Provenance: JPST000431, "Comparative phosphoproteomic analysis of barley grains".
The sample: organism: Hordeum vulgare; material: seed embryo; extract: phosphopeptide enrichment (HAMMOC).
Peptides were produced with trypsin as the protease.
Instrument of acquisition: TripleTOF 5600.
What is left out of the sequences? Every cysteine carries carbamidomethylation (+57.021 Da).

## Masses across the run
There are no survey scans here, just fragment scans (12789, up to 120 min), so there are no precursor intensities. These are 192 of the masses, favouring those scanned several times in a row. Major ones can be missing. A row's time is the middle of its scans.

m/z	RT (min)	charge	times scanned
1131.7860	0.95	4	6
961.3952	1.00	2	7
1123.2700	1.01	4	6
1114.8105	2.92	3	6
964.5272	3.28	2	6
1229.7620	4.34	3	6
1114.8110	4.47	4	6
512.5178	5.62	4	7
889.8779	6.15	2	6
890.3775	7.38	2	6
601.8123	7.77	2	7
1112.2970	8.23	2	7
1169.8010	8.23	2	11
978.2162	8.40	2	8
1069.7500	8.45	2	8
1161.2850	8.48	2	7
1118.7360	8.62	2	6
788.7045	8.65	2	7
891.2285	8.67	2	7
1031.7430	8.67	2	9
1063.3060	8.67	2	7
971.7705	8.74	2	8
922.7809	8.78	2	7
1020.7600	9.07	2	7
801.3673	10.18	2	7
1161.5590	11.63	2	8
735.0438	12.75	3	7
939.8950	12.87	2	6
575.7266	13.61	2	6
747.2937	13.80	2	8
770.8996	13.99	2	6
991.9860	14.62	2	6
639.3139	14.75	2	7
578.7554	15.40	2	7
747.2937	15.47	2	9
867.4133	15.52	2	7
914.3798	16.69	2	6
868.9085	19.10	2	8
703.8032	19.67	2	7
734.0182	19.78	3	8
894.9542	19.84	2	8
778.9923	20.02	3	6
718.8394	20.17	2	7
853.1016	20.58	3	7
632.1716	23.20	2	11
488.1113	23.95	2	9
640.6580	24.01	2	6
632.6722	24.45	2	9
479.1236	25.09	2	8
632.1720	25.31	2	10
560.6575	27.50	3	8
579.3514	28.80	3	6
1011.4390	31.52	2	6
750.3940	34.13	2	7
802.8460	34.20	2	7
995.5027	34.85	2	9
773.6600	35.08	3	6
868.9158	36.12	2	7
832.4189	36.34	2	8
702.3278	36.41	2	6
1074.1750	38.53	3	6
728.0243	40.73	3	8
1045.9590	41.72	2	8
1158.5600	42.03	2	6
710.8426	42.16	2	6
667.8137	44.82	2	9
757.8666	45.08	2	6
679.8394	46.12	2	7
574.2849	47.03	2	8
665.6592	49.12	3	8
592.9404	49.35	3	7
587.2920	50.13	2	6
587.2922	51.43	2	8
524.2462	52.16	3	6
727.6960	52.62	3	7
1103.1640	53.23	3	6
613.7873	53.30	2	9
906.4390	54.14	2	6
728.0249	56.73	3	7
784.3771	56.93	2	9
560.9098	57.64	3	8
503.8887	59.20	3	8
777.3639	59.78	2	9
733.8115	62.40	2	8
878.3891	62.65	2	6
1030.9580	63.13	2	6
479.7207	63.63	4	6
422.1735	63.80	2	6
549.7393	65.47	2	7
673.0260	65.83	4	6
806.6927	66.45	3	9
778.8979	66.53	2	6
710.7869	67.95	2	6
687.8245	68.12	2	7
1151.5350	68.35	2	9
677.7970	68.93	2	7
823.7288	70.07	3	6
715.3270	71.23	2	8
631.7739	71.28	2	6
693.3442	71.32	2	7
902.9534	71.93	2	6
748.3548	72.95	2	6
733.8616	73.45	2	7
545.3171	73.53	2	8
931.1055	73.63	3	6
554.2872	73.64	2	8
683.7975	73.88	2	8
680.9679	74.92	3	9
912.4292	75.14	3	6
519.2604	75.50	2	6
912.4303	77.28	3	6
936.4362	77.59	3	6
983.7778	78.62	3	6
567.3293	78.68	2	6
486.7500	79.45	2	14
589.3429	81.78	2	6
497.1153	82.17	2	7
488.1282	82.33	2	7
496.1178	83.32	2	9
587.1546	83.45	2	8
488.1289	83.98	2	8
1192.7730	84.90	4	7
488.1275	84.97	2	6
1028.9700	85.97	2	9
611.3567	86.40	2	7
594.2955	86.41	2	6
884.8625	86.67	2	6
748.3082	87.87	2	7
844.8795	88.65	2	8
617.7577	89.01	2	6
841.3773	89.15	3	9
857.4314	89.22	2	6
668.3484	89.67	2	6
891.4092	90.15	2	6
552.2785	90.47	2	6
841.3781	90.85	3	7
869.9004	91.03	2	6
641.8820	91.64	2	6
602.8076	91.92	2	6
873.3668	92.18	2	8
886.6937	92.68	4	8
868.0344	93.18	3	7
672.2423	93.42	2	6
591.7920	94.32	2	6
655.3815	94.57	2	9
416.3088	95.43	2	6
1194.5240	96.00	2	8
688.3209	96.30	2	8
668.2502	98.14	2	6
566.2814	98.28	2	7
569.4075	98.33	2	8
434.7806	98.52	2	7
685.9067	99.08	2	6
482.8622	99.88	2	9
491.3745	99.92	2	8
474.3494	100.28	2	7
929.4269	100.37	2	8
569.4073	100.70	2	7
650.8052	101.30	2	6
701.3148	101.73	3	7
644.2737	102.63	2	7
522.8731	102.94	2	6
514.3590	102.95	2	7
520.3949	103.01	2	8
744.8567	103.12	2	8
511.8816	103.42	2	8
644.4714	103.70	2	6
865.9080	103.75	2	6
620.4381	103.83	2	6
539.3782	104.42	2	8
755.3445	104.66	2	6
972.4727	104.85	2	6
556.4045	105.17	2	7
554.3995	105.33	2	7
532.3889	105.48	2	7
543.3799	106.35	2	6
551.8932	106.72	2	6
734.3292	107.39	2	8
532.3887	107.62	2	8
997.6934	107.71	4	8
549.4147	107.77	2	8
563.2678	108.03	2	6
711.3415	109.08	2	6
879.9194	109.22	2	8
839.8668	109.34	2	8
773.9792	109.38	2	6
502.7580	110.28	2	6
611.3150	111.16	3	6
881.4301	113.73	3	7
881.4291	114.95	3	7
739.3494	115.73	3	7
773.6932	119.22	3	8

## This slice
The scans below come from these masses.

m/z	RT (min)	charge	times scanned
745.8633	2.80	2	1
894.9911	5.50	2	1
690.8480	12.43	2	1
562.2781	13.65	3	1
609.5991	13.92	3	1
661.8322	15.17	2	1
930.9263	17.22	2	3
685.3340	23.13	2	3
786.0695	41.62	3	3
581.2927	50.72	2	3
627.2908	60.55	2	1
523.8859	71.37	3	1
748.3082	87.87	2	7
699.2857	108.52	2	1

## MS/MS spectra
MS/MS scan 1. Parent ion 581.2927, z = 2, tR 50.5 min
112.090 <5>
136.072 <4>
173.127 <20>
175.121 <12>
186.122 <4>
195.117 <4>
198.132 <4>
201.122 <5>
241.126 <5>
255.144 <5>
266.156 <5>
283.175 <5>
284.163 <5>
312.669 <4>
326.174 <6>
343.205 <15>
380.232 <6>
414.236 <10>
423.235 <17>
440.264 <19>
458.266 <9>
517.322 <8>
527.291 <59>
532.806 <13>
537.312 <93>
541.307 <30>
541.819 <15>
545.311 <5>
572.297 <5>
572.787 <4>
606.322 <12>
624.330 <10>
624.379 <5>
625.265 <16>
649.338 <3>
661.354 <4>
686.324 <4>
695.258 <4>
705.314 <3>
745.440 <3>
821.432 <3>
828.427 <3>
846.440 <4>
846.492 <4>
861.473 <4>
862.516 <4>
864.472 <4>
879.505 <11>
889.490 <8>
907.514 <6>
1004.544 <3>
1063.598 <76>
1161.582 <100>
Matched peaks:
175.121  y1
343.205  y3
440.264  y4
537.312  y5
201.122  b2
458.266  b4
625.265  b5
326.174  y3-NH3
423.235  y4-NH3
606.322  y6-H3PO4
284.163  b3-H2O
527.291  b5-H3PO4
624.330  b6-H3PO4
312.669  b6-H3PO4^2+
889.490  b9-H3PO4
173.127  a2
572.297  parent-H2O^2+
572.787  parent-NH3^2+
Ranked matches:
1) SITRS(ph)PPPAR - 99%

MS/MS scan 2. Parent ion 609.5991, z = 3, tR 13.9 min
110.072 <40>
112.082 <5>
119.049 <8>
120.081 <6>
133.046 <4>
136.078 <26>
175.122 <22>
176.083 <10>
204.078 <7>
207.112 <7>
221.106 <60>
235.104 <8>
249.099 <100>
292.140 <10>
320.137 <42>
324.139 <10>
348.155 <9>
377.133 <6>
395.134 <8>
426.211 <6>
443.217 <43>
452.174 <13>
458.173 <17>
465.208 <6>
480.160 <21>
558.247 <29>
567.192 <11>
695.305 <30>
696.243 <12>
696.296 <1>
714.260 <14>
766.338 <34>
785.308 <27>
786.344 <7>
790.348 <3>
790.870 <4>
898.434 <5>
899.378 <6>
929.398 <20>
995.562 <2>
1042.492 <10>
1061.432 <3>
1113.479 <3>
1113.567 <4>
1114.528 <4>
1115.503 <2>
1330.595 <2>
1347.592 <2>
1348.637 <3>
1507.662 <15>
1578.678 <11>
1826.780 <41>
Matched peaks:
175.122  y1
443.217  y3
558.247  y4
695.305  y5
348.155  y5^2+
766.338  y6
929.398  y7
465.208  y7^2+
1042.492  y8
1507.662  y12
1578.678  y13
249.099  b2
320.137  b3
480.160  b4
567.192  b5
714.260  b6
785.308  b7
1061.432  b9
1330.595  y11-NH3
696.243  b6-H2O
221.106  a2
292.140  a3
452.174  a4
1826.780  parent
110.072  immonium H
120.081  immonium F
136.078  immonium Y
Ranked matches:
1) (pyro)-QHACSFALYAHDMHR - 99%

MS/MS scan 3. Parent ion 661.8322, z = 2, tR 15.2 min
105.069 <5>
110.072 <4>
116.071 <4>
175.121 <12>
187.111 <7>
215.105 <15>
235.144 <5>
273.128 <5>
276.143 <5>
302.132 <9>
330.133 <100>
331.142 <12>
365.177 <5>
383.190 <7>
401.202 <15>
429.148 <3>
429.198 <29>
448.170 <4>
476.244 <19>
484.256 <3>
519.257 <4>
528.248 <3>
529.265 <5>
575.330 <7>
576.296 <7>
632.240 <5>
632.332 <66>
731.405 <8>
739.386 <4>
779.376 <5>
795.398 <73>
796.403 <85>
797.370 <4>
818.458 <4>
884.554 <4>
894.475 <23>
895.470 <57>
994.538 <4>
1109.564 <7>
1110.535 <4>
Matched peaks:
175.121  y1
476.244  y4
632.332  y6
795.398  y7
894.475  y8
215.105  b2
330.133  b3
429.198  b4
187.111  a2
302.132  a3
401.202  a4
Ranked matches:
1) VDDVVYGVSVDR - 99%

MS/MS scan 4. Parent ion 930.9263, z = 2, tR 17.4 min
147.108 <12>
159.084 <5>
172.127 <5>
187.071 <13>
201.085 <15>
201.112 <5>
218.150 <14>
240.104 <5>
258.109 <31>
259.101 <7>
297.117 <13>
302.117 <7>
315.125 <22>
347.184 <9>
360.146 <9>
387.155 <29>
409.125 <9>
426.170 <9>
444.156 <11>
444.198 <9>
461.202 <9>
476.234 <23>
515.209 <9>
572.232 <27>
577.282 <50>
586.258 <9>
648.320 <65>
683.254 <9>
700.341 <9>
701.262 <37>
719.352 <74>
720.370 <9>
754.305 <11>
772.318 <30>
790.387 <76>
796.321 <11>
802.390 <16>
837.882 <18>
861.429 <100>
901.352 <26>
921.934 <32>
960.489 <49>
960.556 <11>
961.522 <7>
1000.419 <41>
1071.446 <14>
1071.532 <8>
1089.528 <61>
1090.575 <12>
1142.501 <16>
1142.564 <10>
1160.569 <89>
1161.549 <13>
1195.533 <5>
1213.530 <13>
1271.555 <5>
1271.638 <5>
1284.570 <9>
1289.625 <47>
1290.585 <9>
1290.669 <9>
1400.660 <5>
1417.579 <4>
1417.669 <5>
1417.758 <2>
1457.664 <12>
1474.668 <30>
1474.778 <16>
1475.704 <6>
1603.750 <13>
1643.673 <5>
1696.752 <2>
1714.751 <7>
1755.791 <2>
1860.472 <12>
Matched peaks:
218.150  y2
476.234  y4
577.282  y5
648.320  y6
719.352  y7
790.387  y8
861.429  y9
960.489  y10
1089.528  y11
1160.569  y12
1289.625  y13
1417.669  y14
1603.750  y16
802.390  y16^2+
837.882  y17^2+
187.071  b2
258.109  b3
387.155  b4
572.232  b6
701.262  b7
772.318  b8
901.352  b9
1000.419  b10
1071.446  b11
1142.501  b12
1213.530  b13
1284.570  b14
1643.673  b17
1714.751  b18
1071.532  y11-H2O
1142.564  y12-H2O
1400.660  y14-NH3
700.341  y14-H2O^2+
1457.664  y15-NH3
426.170  b5-H2O
683.254  b7-H2O
754.305  b8-H2O
1195.533  b13-H2O
1696.752  b18-H2O
921.934  parent-H2O^2+
201.085  AE internal
Ranked matches:
1) DAAEGQEAEVAAAATEEAK - 99%

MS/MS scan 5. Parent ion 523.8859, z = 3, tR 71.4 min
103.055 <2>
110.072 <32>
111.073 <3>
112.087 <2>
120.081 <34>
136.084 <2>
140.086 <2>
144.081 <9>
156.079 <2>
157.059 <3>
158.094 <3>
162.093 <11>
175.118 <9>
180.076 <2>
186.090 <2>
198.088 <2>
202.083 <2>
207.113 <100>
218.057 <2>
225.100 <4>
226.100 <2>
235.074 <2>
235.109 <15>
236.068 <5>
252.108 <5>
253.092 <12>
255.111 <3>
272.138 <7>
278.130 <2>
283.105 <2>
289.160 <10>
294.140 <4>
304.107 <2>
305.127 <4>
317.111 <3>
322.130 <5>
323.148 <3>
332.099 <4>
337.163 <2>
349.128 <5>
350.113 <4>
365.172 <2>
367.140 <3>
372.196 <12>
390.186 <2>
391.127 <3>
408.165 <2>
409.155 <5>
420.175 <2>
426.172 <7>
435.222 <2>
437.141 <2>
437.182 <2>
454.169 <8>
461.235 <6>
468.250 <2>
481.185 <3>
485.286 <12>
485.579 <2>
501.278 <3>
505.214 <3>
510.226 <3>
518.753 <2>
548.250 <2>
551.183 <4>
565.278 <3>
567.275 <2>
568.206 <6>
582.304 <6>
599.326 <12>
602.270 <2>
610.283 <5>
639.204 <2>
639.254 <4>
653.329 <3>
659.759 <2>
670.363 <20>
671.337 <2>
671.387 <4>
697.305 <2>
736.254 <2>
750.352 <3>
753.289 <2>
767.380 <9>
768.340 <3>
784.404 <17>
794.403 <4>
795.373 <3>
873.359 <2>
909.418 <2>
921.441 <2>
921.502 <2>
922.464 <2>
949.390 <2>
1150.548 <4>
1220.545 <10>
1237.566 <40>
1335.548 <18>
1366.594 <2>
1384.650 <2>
Matched peaks:
175.118  y1
289.160  y2
697.305  y5
768.340  y6
510.226  y8^2+
1335.548  y11
235.109  b2
873.359  b8
437.182  b8^2+
158.094  y1-NH3
272.138  y2-NH3
372.196  y3-H3PO4
485.286  y4-H3PO4
599.326  y5-H3PO4
670.363  y6-H3PO4
784.404  y7-H3PO4
461.235  y8-H3PO4^2+
518.753  y9-H3PO4^2+
1150.548  y10-H3PO4
1237.566  y11-H3PO4
659.759  y11-NH3^2+
1384.650  y12-H3PO4
207.113  a2
202.083  SN internal
225.100  DH-CO internal
252.108  HN internal
253.092  DH internal
317.111  SND internal
323.148  HNA internal
367.140  NDH internal
454.169  SNDH internal
110.072  immonium H
112.087  immonium R-NH3
120.081  immonium F
Ranked matches:
1) SFSNDHNANLT(ph)NR - 99%

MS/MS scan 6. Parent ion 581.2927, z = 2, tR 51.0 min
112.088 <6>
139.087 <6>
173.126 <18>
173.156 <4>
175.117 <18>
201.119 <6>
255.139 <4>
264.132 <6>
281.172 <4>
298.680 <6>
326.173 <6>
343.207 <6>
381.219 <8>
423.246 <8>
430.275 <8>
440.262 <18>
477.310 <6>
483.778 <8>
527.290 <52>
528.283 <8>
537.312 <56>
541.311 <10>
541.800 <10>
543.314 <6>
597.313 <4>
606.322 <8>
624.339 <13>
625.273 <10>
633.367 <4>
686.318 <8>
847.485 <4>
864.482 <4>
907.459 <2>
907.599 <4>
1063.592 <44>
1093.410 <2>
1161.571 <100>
Same precursor as scan 1 and at about the same time. The peaks in common include that scan's b5, y1, y3, y4 and y5.
Matched peaks:
175.117  y1
343.207  y3
440.262  y4
537.312  y5
625.273  b5
527.290  b5-H3PO4
624.339  b6-H3PO4
173.126  a2
1161.571  parent
Ranked matches:
1) SITRS(ph)PPPAR - 85%

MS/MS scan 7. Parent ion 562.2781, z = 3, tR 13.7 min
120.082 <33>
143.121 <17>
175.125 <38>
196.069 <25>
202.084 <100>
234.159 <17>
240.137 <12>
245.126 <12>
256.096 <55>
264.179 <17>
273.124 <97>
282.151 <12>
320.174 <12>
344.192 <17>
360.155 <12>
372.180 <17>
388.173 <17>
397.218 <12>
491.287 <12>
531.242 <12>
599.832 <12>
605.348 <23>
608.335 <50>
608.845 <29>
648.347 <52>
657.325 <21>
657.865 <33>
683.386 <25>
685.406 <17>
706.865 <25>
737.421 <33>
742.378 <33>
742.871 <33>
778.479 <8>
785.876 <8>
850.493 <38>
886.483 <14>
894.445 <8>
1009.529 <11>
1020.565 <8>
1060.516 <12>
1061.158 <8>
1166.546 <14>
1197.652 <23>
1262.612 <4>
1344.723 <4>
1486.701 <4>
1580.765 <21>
Matched peaks:
264.179  y4^2+
894.445  y7
1166.546  y10
657.325  y11^2+
706.865  y12^2+
742.378  y13^2+
785.876  y14^2+
202.084  b2
273.124  b3
683.386  y6-H3PO4
491.287  y9-H3PO4^2+
608.335  y11-H3PO4^2+
657.865  y12-H3PO4^2+
256.096  b3-NH3
1060.516  b11-H3PO4
245.126  a3
120.082  immonium F
Ranked matches:
1) NSAVFSNALSS(ph)PVRR - 80%
2) NSAVFSNALS(ph)SPVRR - 20%
The site of the modification is ambiguous.

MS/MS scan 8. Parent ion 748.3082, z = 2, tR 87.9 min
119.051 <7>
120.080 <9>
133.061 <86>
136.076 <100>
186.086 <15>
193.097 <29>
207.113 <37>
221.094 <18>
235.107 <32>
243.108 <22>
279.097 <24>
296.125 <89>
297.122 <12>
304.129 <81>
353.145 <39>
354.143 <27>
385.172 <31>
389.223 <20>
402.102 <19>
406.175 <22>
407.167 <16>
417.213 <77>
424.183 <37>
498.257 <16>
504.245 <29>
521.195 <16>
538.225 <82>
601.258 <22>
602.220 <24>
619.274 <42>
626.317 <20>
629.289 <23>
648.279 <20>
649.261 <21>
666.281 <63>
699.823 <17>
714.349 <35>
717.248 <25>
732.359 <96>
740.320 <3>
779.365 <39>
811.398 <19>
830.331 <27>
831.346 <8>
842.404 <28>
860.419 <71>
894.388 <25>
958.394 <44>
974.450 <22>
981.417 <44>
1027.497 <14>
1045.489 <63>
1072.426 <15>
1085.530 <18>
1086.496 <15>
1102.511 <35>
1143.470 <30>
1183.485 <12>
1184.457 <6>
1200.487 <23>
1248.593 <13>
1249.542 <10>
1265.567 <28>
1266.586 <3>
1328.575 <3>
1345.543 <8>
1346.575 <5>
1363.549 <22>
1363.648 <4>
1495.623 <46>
Matched peaks:
133.061  y1
296.125  y2
353.145  y3
424.183  y4
538.225  y5
666.281  y6
779.365  y7
894.388  y8
981.417  y9
235.107  b2
402.102  b3
602.220  b5
717.248  b6
830.331  b7
958.394  b8
1072.426  b9
1143.470  b10
1200.487  b11
1363.549  b12
279.097  y2-NH3
521.195  y5-NH3
649.261  y6-NH3
304.129  b3-H3PO4
417.213  b4-H3PO4
504.245  b5-H3PO4
619.274  b6-H3PO4
732.359  b7-H3PO4
860.419  b8-H3PO4
974.450  b9-H3PO4
1045.489  b10-H3PO4
1102.511  b11-H3PO4
1265.567  b12-H3PO4
1345.543  b12-H2O
207.113  a2
186.086  NA internal
243.108  QN internal
120.080  immonium F
136.076  immonium Y
Ranked matches:
1) SFS(ph)LSDLQNAGYN - 80%
2) S(ph)FSLSDLQNAGYN - 15%
The site of the modification is ambiguous.

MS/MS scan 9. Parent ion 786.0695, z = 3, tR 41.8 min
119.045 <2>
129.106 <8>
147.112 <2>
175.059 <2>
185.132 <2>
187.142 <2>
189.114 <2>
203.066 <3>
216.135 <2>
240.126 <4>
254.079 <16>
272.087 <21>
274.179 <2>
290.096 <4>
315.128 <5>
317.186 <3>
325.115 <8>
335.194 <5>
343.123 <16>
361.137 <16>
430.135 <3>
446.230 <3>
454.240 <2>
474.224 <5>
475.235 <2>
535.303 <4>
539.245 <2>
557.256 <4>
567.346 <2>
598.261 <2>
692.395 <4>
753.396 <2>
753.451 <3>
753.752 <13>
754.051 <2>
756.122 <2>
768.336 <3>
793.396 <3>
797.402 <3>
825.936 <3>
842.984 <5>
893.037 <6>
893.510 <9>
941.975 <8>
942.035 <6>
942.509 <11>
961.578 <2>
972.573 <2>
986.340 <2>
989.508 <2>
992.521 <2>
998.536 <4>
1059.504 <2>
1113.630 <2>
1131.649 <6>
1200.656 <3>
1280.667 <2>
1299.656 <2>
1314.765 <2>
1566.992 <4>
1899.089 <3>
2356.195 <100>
Matched peaks:
147.112  y1
335.194  y3
535.303  y5
793.396  y7
941.975  y16^2+
998.536  y17^2+
203.066  b2
290.096  b3
361.137  b4
474.224  b5
216.135  y2-H2O
317.186  y3-H2O
1113.630  y10-H2O
1200.656  y11-H3PO4
825.936  y14-H2O^2+
272.087  b3-H2O
343.123  b4-H2O
557.256  b6-H2O
753.396  parent-H3PO4^3+
2356.195  parent
Ranked matches:
1) DSSAITIEKLS(ph)PLKEETVTSK - 85%

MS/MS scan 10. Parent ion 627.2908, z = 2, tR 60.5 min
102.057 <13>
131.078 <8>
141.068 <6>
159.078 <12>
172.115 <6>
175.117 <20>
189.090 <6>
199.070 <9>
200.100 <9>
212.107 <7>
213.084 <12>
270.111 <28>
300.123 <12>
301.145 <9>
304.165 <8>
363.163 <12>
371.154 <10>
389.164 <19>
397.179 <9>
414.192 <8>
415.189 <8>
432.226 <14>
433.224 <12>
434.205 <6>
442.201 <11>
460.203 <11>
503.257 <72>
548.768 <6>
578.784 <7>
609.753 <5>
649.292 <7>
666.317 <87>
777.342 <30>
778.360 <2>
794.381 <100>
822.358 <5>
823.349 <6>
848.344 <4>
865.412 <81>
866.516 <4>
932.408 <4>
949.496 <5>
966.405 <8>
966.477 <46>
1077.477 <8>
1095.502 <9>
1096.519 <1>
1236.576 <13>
Matched peaks:
175.117  y1
304.165  y2
432.226  y3
503.257  y4
666.317  y5
794.381  y6
865.412  y7
966.477  y8
1095.502  y9
159.078  b2
389.164  b4
460.203  b5
822.358  b8
415.189  y3-NH3
649.292  y5-NH3
777.342  y6-NH3
1077.477  y9-H2O
141.068  b2-H2O
270.111  b3-H2O
371.154  b4-H2O
442.201  b5-H2O
932.408  b9-H2O
363.163  AQY internal
434.205  AQYA internal
Ranked matches:
1) ASETAQYAQER - 99%

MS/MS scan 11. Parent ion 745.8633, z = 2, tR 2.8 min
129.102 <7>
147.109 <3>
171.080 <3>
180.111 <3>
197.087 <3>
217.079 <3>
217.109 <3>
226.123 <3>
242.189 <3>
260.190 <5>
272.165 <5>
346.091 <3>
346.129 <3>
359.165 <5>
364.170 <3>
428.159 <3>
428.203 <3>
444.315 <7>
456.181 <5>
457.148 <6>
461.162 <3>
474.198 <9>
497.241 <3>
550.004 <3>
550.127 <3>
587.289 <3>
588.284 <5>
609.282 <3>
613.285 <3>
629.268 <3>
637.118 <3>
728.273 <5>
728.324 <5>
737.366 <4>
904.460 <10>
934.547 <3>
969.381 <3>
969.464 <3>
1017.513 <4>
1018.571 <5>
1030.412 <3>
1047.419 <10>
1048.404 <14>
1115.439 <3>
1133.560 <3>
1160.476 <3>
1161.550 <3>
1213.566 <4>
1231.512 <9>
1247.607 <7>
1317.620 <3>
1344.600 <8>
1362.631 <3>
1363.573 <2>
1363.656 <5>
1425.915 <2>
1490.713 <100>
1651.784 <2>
Matched peaks:
444.315  y4
904.460  y8
1247.607  y11
1362.631  y12
1047.419  b9
1160.476  b10
1231.512  b11
1344.600  b12
129.102  y1-H2O
226.123  b2-H2O
456.181  b4-H2O
457.148  b4-NH3
737.366  parent-NH3^2+
1490.713  parent
Ranked matches:
1) KDDDLSEEDLALK - 99%

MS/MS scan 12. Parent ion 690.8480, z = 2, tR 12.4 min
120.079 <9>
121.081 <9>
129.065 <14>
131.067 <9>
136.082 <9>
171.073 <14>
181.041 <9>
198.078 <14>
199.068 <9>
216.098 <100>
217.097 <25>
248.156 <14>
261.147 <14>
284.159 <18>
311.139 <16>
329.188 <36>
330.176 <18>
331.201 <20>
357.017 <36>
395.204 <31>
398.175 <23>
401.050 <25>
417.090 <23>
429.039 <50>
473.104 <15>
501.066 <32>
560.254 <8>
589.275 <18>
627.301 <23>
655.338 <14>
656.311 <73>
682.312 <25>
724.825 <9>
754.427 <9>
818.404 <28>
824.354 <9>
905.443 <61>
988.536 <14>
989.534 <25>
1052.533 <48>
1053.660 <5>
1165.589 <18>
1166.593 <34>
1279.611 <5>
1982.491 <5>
Matched peaks:
248.156  y2
655.338  y5
818.404  y6
905.443  y7
1165.589  y9
1279.611  y10
216.098  b2
329.188  b3
199.068  b2-NH3
120.079  immonium F
Ranked matches:
1) TNIFSYFLM(ox)TK - 99%

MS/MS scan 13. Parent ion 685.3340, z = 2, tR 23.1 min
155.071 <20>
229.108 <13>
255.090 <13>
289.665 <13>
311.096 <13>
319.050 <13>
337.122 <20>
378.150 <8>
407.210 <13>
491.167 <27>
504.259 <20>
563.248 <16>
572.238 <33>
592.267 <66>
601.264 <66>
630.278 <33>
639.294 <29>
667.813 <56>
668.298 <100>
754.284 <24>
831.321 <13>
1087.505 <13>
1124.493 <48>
Matched peaks: -
Ranked matches: unassigned

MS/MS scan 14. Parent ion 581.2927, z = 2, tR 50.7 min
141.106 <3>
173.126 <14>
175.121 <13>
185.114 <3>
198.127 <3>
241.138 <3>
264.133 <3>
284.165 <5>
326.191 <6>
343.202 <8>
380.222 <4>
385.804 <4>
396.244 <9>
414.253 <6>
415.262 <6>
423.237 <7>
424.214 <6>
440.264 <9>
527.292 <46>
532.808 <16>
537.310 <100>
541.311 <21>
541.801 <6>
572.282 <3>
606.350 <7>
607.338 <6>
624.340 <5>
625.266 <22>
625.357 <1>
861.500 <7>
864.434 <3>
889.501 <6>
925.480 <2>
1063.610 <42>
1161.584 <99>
The same precursor as scan 1 and at about the same time. Recurring here: that scan's b5, y1, y3, y4 and y5.
Matched peaks:
175.121  y1
343.202  y3
440.264  y4
537.310  y5
625.266  b5
423.237  y4-NH3
284.165  b3-H2O
527.292  b5-H3PO4
624.340  b6-H3PO4
889.501  b9-H3PO4
173.126  a2
572.282  parent-H2O^2+
Ranked matches:
1) SITRS(ph)PPPAR - 80%

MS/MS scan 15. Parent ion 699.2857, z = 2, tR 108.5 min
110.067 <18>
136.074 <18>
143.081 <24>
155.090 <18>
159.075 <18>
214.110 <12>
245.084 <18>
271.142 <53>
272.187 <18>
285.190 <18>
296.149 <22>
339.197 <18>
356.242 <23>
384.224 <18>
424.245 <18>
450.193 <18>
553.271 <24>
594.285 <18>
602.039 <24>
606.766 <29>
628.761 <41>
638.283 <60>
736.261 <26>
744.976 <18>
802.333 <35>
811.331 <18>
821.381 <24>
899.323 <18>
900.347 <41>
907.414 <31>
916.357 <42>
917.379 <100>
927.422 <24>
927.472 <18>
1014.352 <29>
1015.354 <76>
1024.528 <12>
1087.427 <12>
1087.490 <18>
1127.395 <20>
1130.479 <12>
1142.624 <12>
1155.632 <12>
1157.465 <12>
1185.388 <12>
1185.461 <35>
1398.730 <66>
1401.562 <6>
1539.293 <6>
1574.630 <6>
Matched peaks:
736.261  y6
899.323  y7
1014.352  y8
143.081  b2
271.142  b4
384.224  b5
136.074  immonium Y
Ranked matches:
1) AAAGIDYDSSY(ph)GK - 35%
2) AAAGIDYDSS(ph)YGK - 35%
3) AAAGIDYDS(ph)SYGK - 15%
The site of the modification is ambiguous.

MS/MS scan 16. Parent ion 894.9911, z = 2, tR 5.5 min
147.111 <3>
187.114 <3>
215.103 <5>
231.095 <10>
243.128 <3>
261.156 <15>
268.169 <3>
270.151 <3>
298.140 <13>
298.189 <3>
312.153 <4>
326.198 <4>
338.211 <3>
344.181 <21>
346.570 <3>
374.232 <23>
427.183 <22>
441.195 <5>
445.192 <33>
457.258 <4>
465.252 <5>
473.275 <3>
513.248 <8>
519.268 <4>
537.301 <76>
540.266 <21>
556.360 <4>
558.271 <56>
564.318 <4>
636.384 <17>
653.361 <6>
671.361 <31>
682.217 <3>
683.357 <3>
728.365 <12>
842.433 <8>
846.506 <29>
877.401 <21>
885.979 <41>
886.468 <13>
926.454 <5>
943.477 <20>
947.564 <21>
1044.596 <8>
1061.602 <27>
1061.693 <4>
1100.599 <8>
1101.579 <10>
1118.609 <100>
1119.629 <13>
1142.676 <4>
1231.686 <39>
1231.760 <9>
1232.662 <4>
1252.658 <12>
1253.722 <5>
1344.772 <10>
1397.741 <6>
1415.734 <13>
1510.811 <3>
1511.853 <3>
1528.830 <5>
Matched peaks:
147.111  y1
261.156  y2
374.232  y3
537.301  y4
636.384  y5
846.506  y7
947.564  y8
1061.602  y9
1118.609  y10
1231.686  y11
1344.772  y12
215.103  b2
445.192  b4
558.271  b5
671.361  b6
842.433  b8
943.477  b9
1252.658  b12
1415.734  b13
1528.830  b14
1100.599  y10-H2O
1101.579  y10-NH3
298.140  b3-H2O
427.183  b4-H2O
540.266  b5-H2O
653.361  b6-H2O
926.454  b9-NH3
1397.741  b13-H2O
1510.811  b14-H2O
885.979  parent-H2O^2+
886.468  parent-NH3^2+
231.095  TE internal
344.181  TEL internal
473.275  PLVY internal
Ranked matches:
1) DVTELIGNTPLVYLNK - 99%

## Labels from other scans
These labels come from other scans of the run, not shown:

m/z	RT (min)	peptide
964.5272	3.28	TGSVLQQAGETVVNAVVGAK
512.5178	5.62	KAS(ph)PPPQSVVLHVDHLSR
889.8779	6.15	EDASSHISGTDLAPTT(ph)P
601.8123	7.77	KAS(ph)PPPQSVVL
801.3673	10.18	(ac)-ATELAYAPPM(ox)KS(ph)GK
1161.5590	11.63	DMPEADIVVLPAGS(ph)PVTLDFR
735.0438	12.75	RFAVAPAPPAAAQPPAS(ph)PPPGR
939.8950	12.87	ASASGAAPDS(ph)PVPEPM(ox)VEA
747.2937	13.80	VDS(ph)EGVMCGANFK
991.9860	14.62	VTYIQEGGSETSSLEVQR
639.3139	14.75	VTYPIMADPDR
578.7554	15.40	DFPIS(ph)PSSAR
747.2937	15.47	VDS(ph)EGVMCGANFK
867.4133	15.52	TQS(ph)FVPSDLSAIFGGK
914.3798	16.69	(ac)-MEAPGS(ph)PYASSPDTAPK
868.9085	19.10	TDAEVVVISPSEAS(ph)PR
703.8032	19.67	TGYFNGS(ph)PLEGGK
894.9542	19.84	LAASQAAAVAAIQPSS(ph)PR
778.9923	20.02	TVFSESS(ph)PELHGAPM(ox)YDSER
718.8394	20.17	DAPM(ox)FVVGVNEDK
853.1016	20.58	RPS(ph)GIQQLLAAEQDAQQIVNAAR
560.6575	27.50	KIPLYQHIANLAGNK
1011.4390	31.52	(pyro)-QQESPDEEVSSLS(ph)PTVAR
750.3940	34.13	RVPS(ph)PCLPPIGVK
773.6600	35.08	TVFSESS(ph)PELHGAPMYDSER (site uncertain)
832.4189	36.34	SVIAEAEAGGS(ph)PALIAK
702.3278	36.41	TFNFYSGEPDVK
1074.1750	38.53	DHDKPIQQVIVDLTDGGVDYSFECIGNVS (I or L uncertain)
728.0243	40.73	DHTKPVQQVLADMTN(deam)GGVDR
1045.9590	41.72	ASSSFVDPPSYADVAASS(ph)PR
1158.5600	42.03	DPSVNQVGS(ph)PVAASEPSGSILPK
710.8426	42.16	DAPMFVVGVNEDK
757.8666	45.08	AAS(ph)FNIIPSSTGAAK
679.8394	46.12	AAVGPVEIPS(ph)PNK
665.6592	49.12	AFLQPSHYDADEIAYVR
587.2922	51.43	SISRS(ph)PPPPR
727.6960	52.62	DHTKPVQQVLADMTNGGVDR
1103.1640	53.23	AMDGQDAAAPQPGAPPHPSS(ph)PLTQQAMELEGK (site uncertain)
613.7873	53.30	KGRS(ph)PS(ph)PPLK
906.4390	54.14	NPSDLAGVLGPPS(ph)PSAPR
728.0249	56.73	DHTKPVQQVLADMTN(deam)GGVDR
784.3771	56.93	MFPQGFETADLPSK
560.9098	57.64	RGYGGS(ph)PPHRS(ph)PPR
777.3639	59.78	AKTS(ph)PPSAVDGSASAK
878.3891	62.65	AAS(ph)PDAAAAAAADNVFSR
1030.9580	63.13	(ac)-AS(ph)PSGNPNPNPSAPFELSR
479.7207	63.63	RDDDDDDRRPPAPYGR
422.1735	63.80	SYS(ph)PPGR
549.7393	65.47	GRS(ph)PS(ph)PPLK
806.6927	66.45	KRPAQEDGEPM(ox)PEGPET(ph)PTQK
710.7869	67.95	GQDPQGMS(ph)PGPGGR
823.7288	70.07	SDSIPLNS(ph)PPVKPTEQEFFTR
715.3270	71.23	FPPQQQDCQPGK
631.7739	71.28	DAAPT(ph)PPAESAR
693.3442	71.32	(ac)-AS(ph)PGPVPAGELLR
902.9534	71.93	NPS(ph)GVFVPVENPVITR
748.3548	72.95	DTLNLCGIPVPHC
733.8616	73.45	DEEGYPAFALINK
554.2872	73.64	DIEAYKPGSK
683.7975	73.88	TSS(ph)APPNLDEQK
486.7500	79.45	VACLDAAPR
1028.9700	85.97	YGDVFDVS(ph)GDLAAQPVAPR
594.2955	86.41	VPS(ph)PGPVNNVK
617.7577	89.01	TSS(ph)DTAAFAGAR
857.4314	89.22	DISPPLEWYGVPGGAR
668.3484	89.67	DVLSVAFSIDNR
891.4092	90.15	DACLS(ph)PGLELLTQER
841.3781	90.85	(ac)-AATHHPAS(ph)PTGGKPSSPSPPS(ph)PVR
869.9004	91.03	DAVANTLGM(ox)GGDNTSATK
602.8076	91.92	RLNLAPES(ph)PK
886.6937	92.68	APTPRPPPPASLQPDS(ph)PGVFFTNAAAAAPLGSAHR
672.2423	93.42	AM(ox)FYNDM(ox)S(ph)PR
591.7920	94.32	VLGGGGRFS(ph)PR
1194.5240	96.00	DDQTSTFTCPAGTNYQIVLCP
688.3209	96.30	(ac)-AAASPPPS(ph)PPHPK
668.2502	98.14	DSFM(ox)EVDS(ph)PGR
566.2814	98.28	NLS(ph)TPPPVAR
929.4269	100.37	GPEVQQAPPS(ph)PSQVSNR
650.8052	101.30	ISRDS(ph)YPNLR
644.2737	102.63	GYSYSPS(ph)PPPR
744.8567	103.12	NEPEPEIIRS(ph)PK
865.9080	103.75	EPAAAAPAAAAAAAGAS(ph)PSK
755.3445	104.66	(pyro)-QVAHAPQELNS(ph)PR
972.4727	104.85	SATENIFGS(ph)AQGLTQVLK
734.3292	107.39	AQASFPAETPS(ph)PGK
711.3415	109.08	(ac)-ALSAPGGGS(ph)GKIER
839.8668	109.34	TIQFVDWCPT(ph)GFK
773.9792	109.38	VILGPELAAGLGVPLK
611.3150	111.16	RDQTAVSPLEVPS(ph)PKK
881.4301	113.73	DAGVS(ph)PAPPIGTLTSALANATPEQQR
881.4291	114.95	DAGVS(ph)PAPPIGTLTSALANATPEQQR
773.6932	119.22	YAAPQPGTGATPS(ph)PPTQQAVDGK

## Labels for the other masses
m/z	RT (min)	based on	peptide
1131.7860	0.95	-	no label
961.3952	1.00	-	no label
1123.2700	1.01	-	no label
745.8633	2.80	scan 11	KDDDLSEEDLALK
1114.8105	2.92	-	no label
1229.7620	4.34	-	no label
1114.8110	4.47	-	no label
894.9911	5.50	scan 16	DVTELIGNTPLVYLNK
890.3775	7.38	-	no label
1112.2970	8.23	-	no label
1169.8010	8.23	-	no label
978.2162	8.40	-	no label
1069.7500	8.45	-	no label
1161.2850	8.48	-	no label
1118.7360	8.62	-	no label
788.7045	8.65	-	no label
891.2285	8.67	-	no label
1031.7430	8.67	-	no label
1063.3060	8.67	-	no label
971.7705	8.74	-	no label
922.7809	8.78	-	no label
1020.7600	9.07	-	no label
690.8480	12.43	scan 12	TNIFSYFLM(ox)TK
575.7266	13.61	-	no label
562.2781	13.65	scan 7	NSAVFSNALSS(ph)PVRR (site uncertain)
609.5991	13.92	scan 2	(pyro)-QHACSFALYAHDMHR
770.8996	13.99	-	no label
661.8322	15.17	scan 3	VDDVVYGVSVDR
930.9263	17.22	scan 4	DAAEGQEAEVAAAATEEAK
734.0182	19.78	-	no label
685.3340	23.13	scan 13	no label
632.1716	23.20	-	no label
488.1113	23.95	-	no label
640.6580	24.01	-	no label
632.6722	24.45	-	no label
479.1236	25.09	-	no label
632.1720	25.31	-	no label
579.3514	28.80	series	likely an ethoxylated polymer, in a series 44.026 Da apart in neutral mass
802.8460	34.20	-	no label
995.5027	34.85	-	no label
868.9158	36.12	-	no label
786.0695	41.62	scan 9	DSSAITIEKLS(ph)PLKEETVTSK
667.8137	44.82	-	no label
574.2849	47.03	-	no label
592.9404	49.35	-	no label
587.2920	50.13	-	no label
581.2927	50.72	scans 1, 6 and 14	SITRS(ph)PPPAR
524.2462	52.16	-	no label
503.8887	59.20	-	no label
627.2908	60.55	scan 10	ASETAQYAQER
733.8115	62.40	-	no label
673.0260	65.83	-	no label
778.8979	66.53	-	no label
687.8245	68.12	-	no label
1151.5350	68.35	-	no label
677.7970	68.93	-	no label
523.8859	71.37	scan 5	SFSNDHNANLT(ph)NR
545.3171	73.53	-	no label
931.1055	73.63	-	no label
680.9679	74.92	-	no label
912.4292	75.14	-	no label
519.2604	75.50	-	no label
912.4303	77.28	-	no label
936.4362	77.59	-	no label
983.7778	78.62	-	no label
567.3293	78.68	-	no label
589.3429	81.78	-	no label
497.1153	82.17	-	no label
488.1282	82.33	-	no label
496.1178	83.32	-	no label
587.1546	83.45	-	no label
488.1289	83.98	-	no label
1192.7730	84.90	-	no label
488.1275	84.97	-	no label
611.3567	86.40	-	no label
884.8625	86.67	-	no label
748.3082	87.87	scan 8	SFS(ph)LSDLQNAGYN (site uncertain)
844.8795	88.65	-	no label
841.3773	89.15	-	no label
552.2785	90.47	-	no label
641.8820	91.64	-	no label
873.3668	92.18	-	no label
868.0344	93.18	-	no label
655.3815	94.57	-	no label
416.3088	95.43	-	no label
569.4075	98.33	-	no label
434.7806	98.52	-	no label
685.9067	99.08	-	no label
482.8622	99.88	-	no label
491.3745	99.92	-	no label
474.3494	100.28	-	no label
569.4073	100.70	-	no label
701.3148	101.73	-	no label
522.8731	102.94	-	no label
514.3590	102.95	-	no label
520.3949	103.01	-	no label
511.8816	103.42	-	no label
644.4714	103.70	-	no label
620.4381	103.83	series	likely an ethoxylated polymer, in a series 44.026 Da apart in neutral mass
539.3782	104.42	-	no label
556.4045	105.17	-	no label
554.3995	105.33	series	likely an ethoxylated polymer, in a series 44.026 Da apart in neutral mass
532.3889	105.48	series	likely an ethoxylated polymer, in a series 44.026 Da apart in neutral mass
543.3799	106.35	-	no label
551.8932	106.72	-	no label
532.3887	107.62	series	likely an ethoxylated polymer, in a series 44.026 Da apart in neutral mass
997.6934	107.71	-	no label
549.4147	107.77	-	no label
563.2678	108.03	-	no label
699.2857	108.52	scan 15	AAAGIDYDSSY(ph)GK (site uncertain)
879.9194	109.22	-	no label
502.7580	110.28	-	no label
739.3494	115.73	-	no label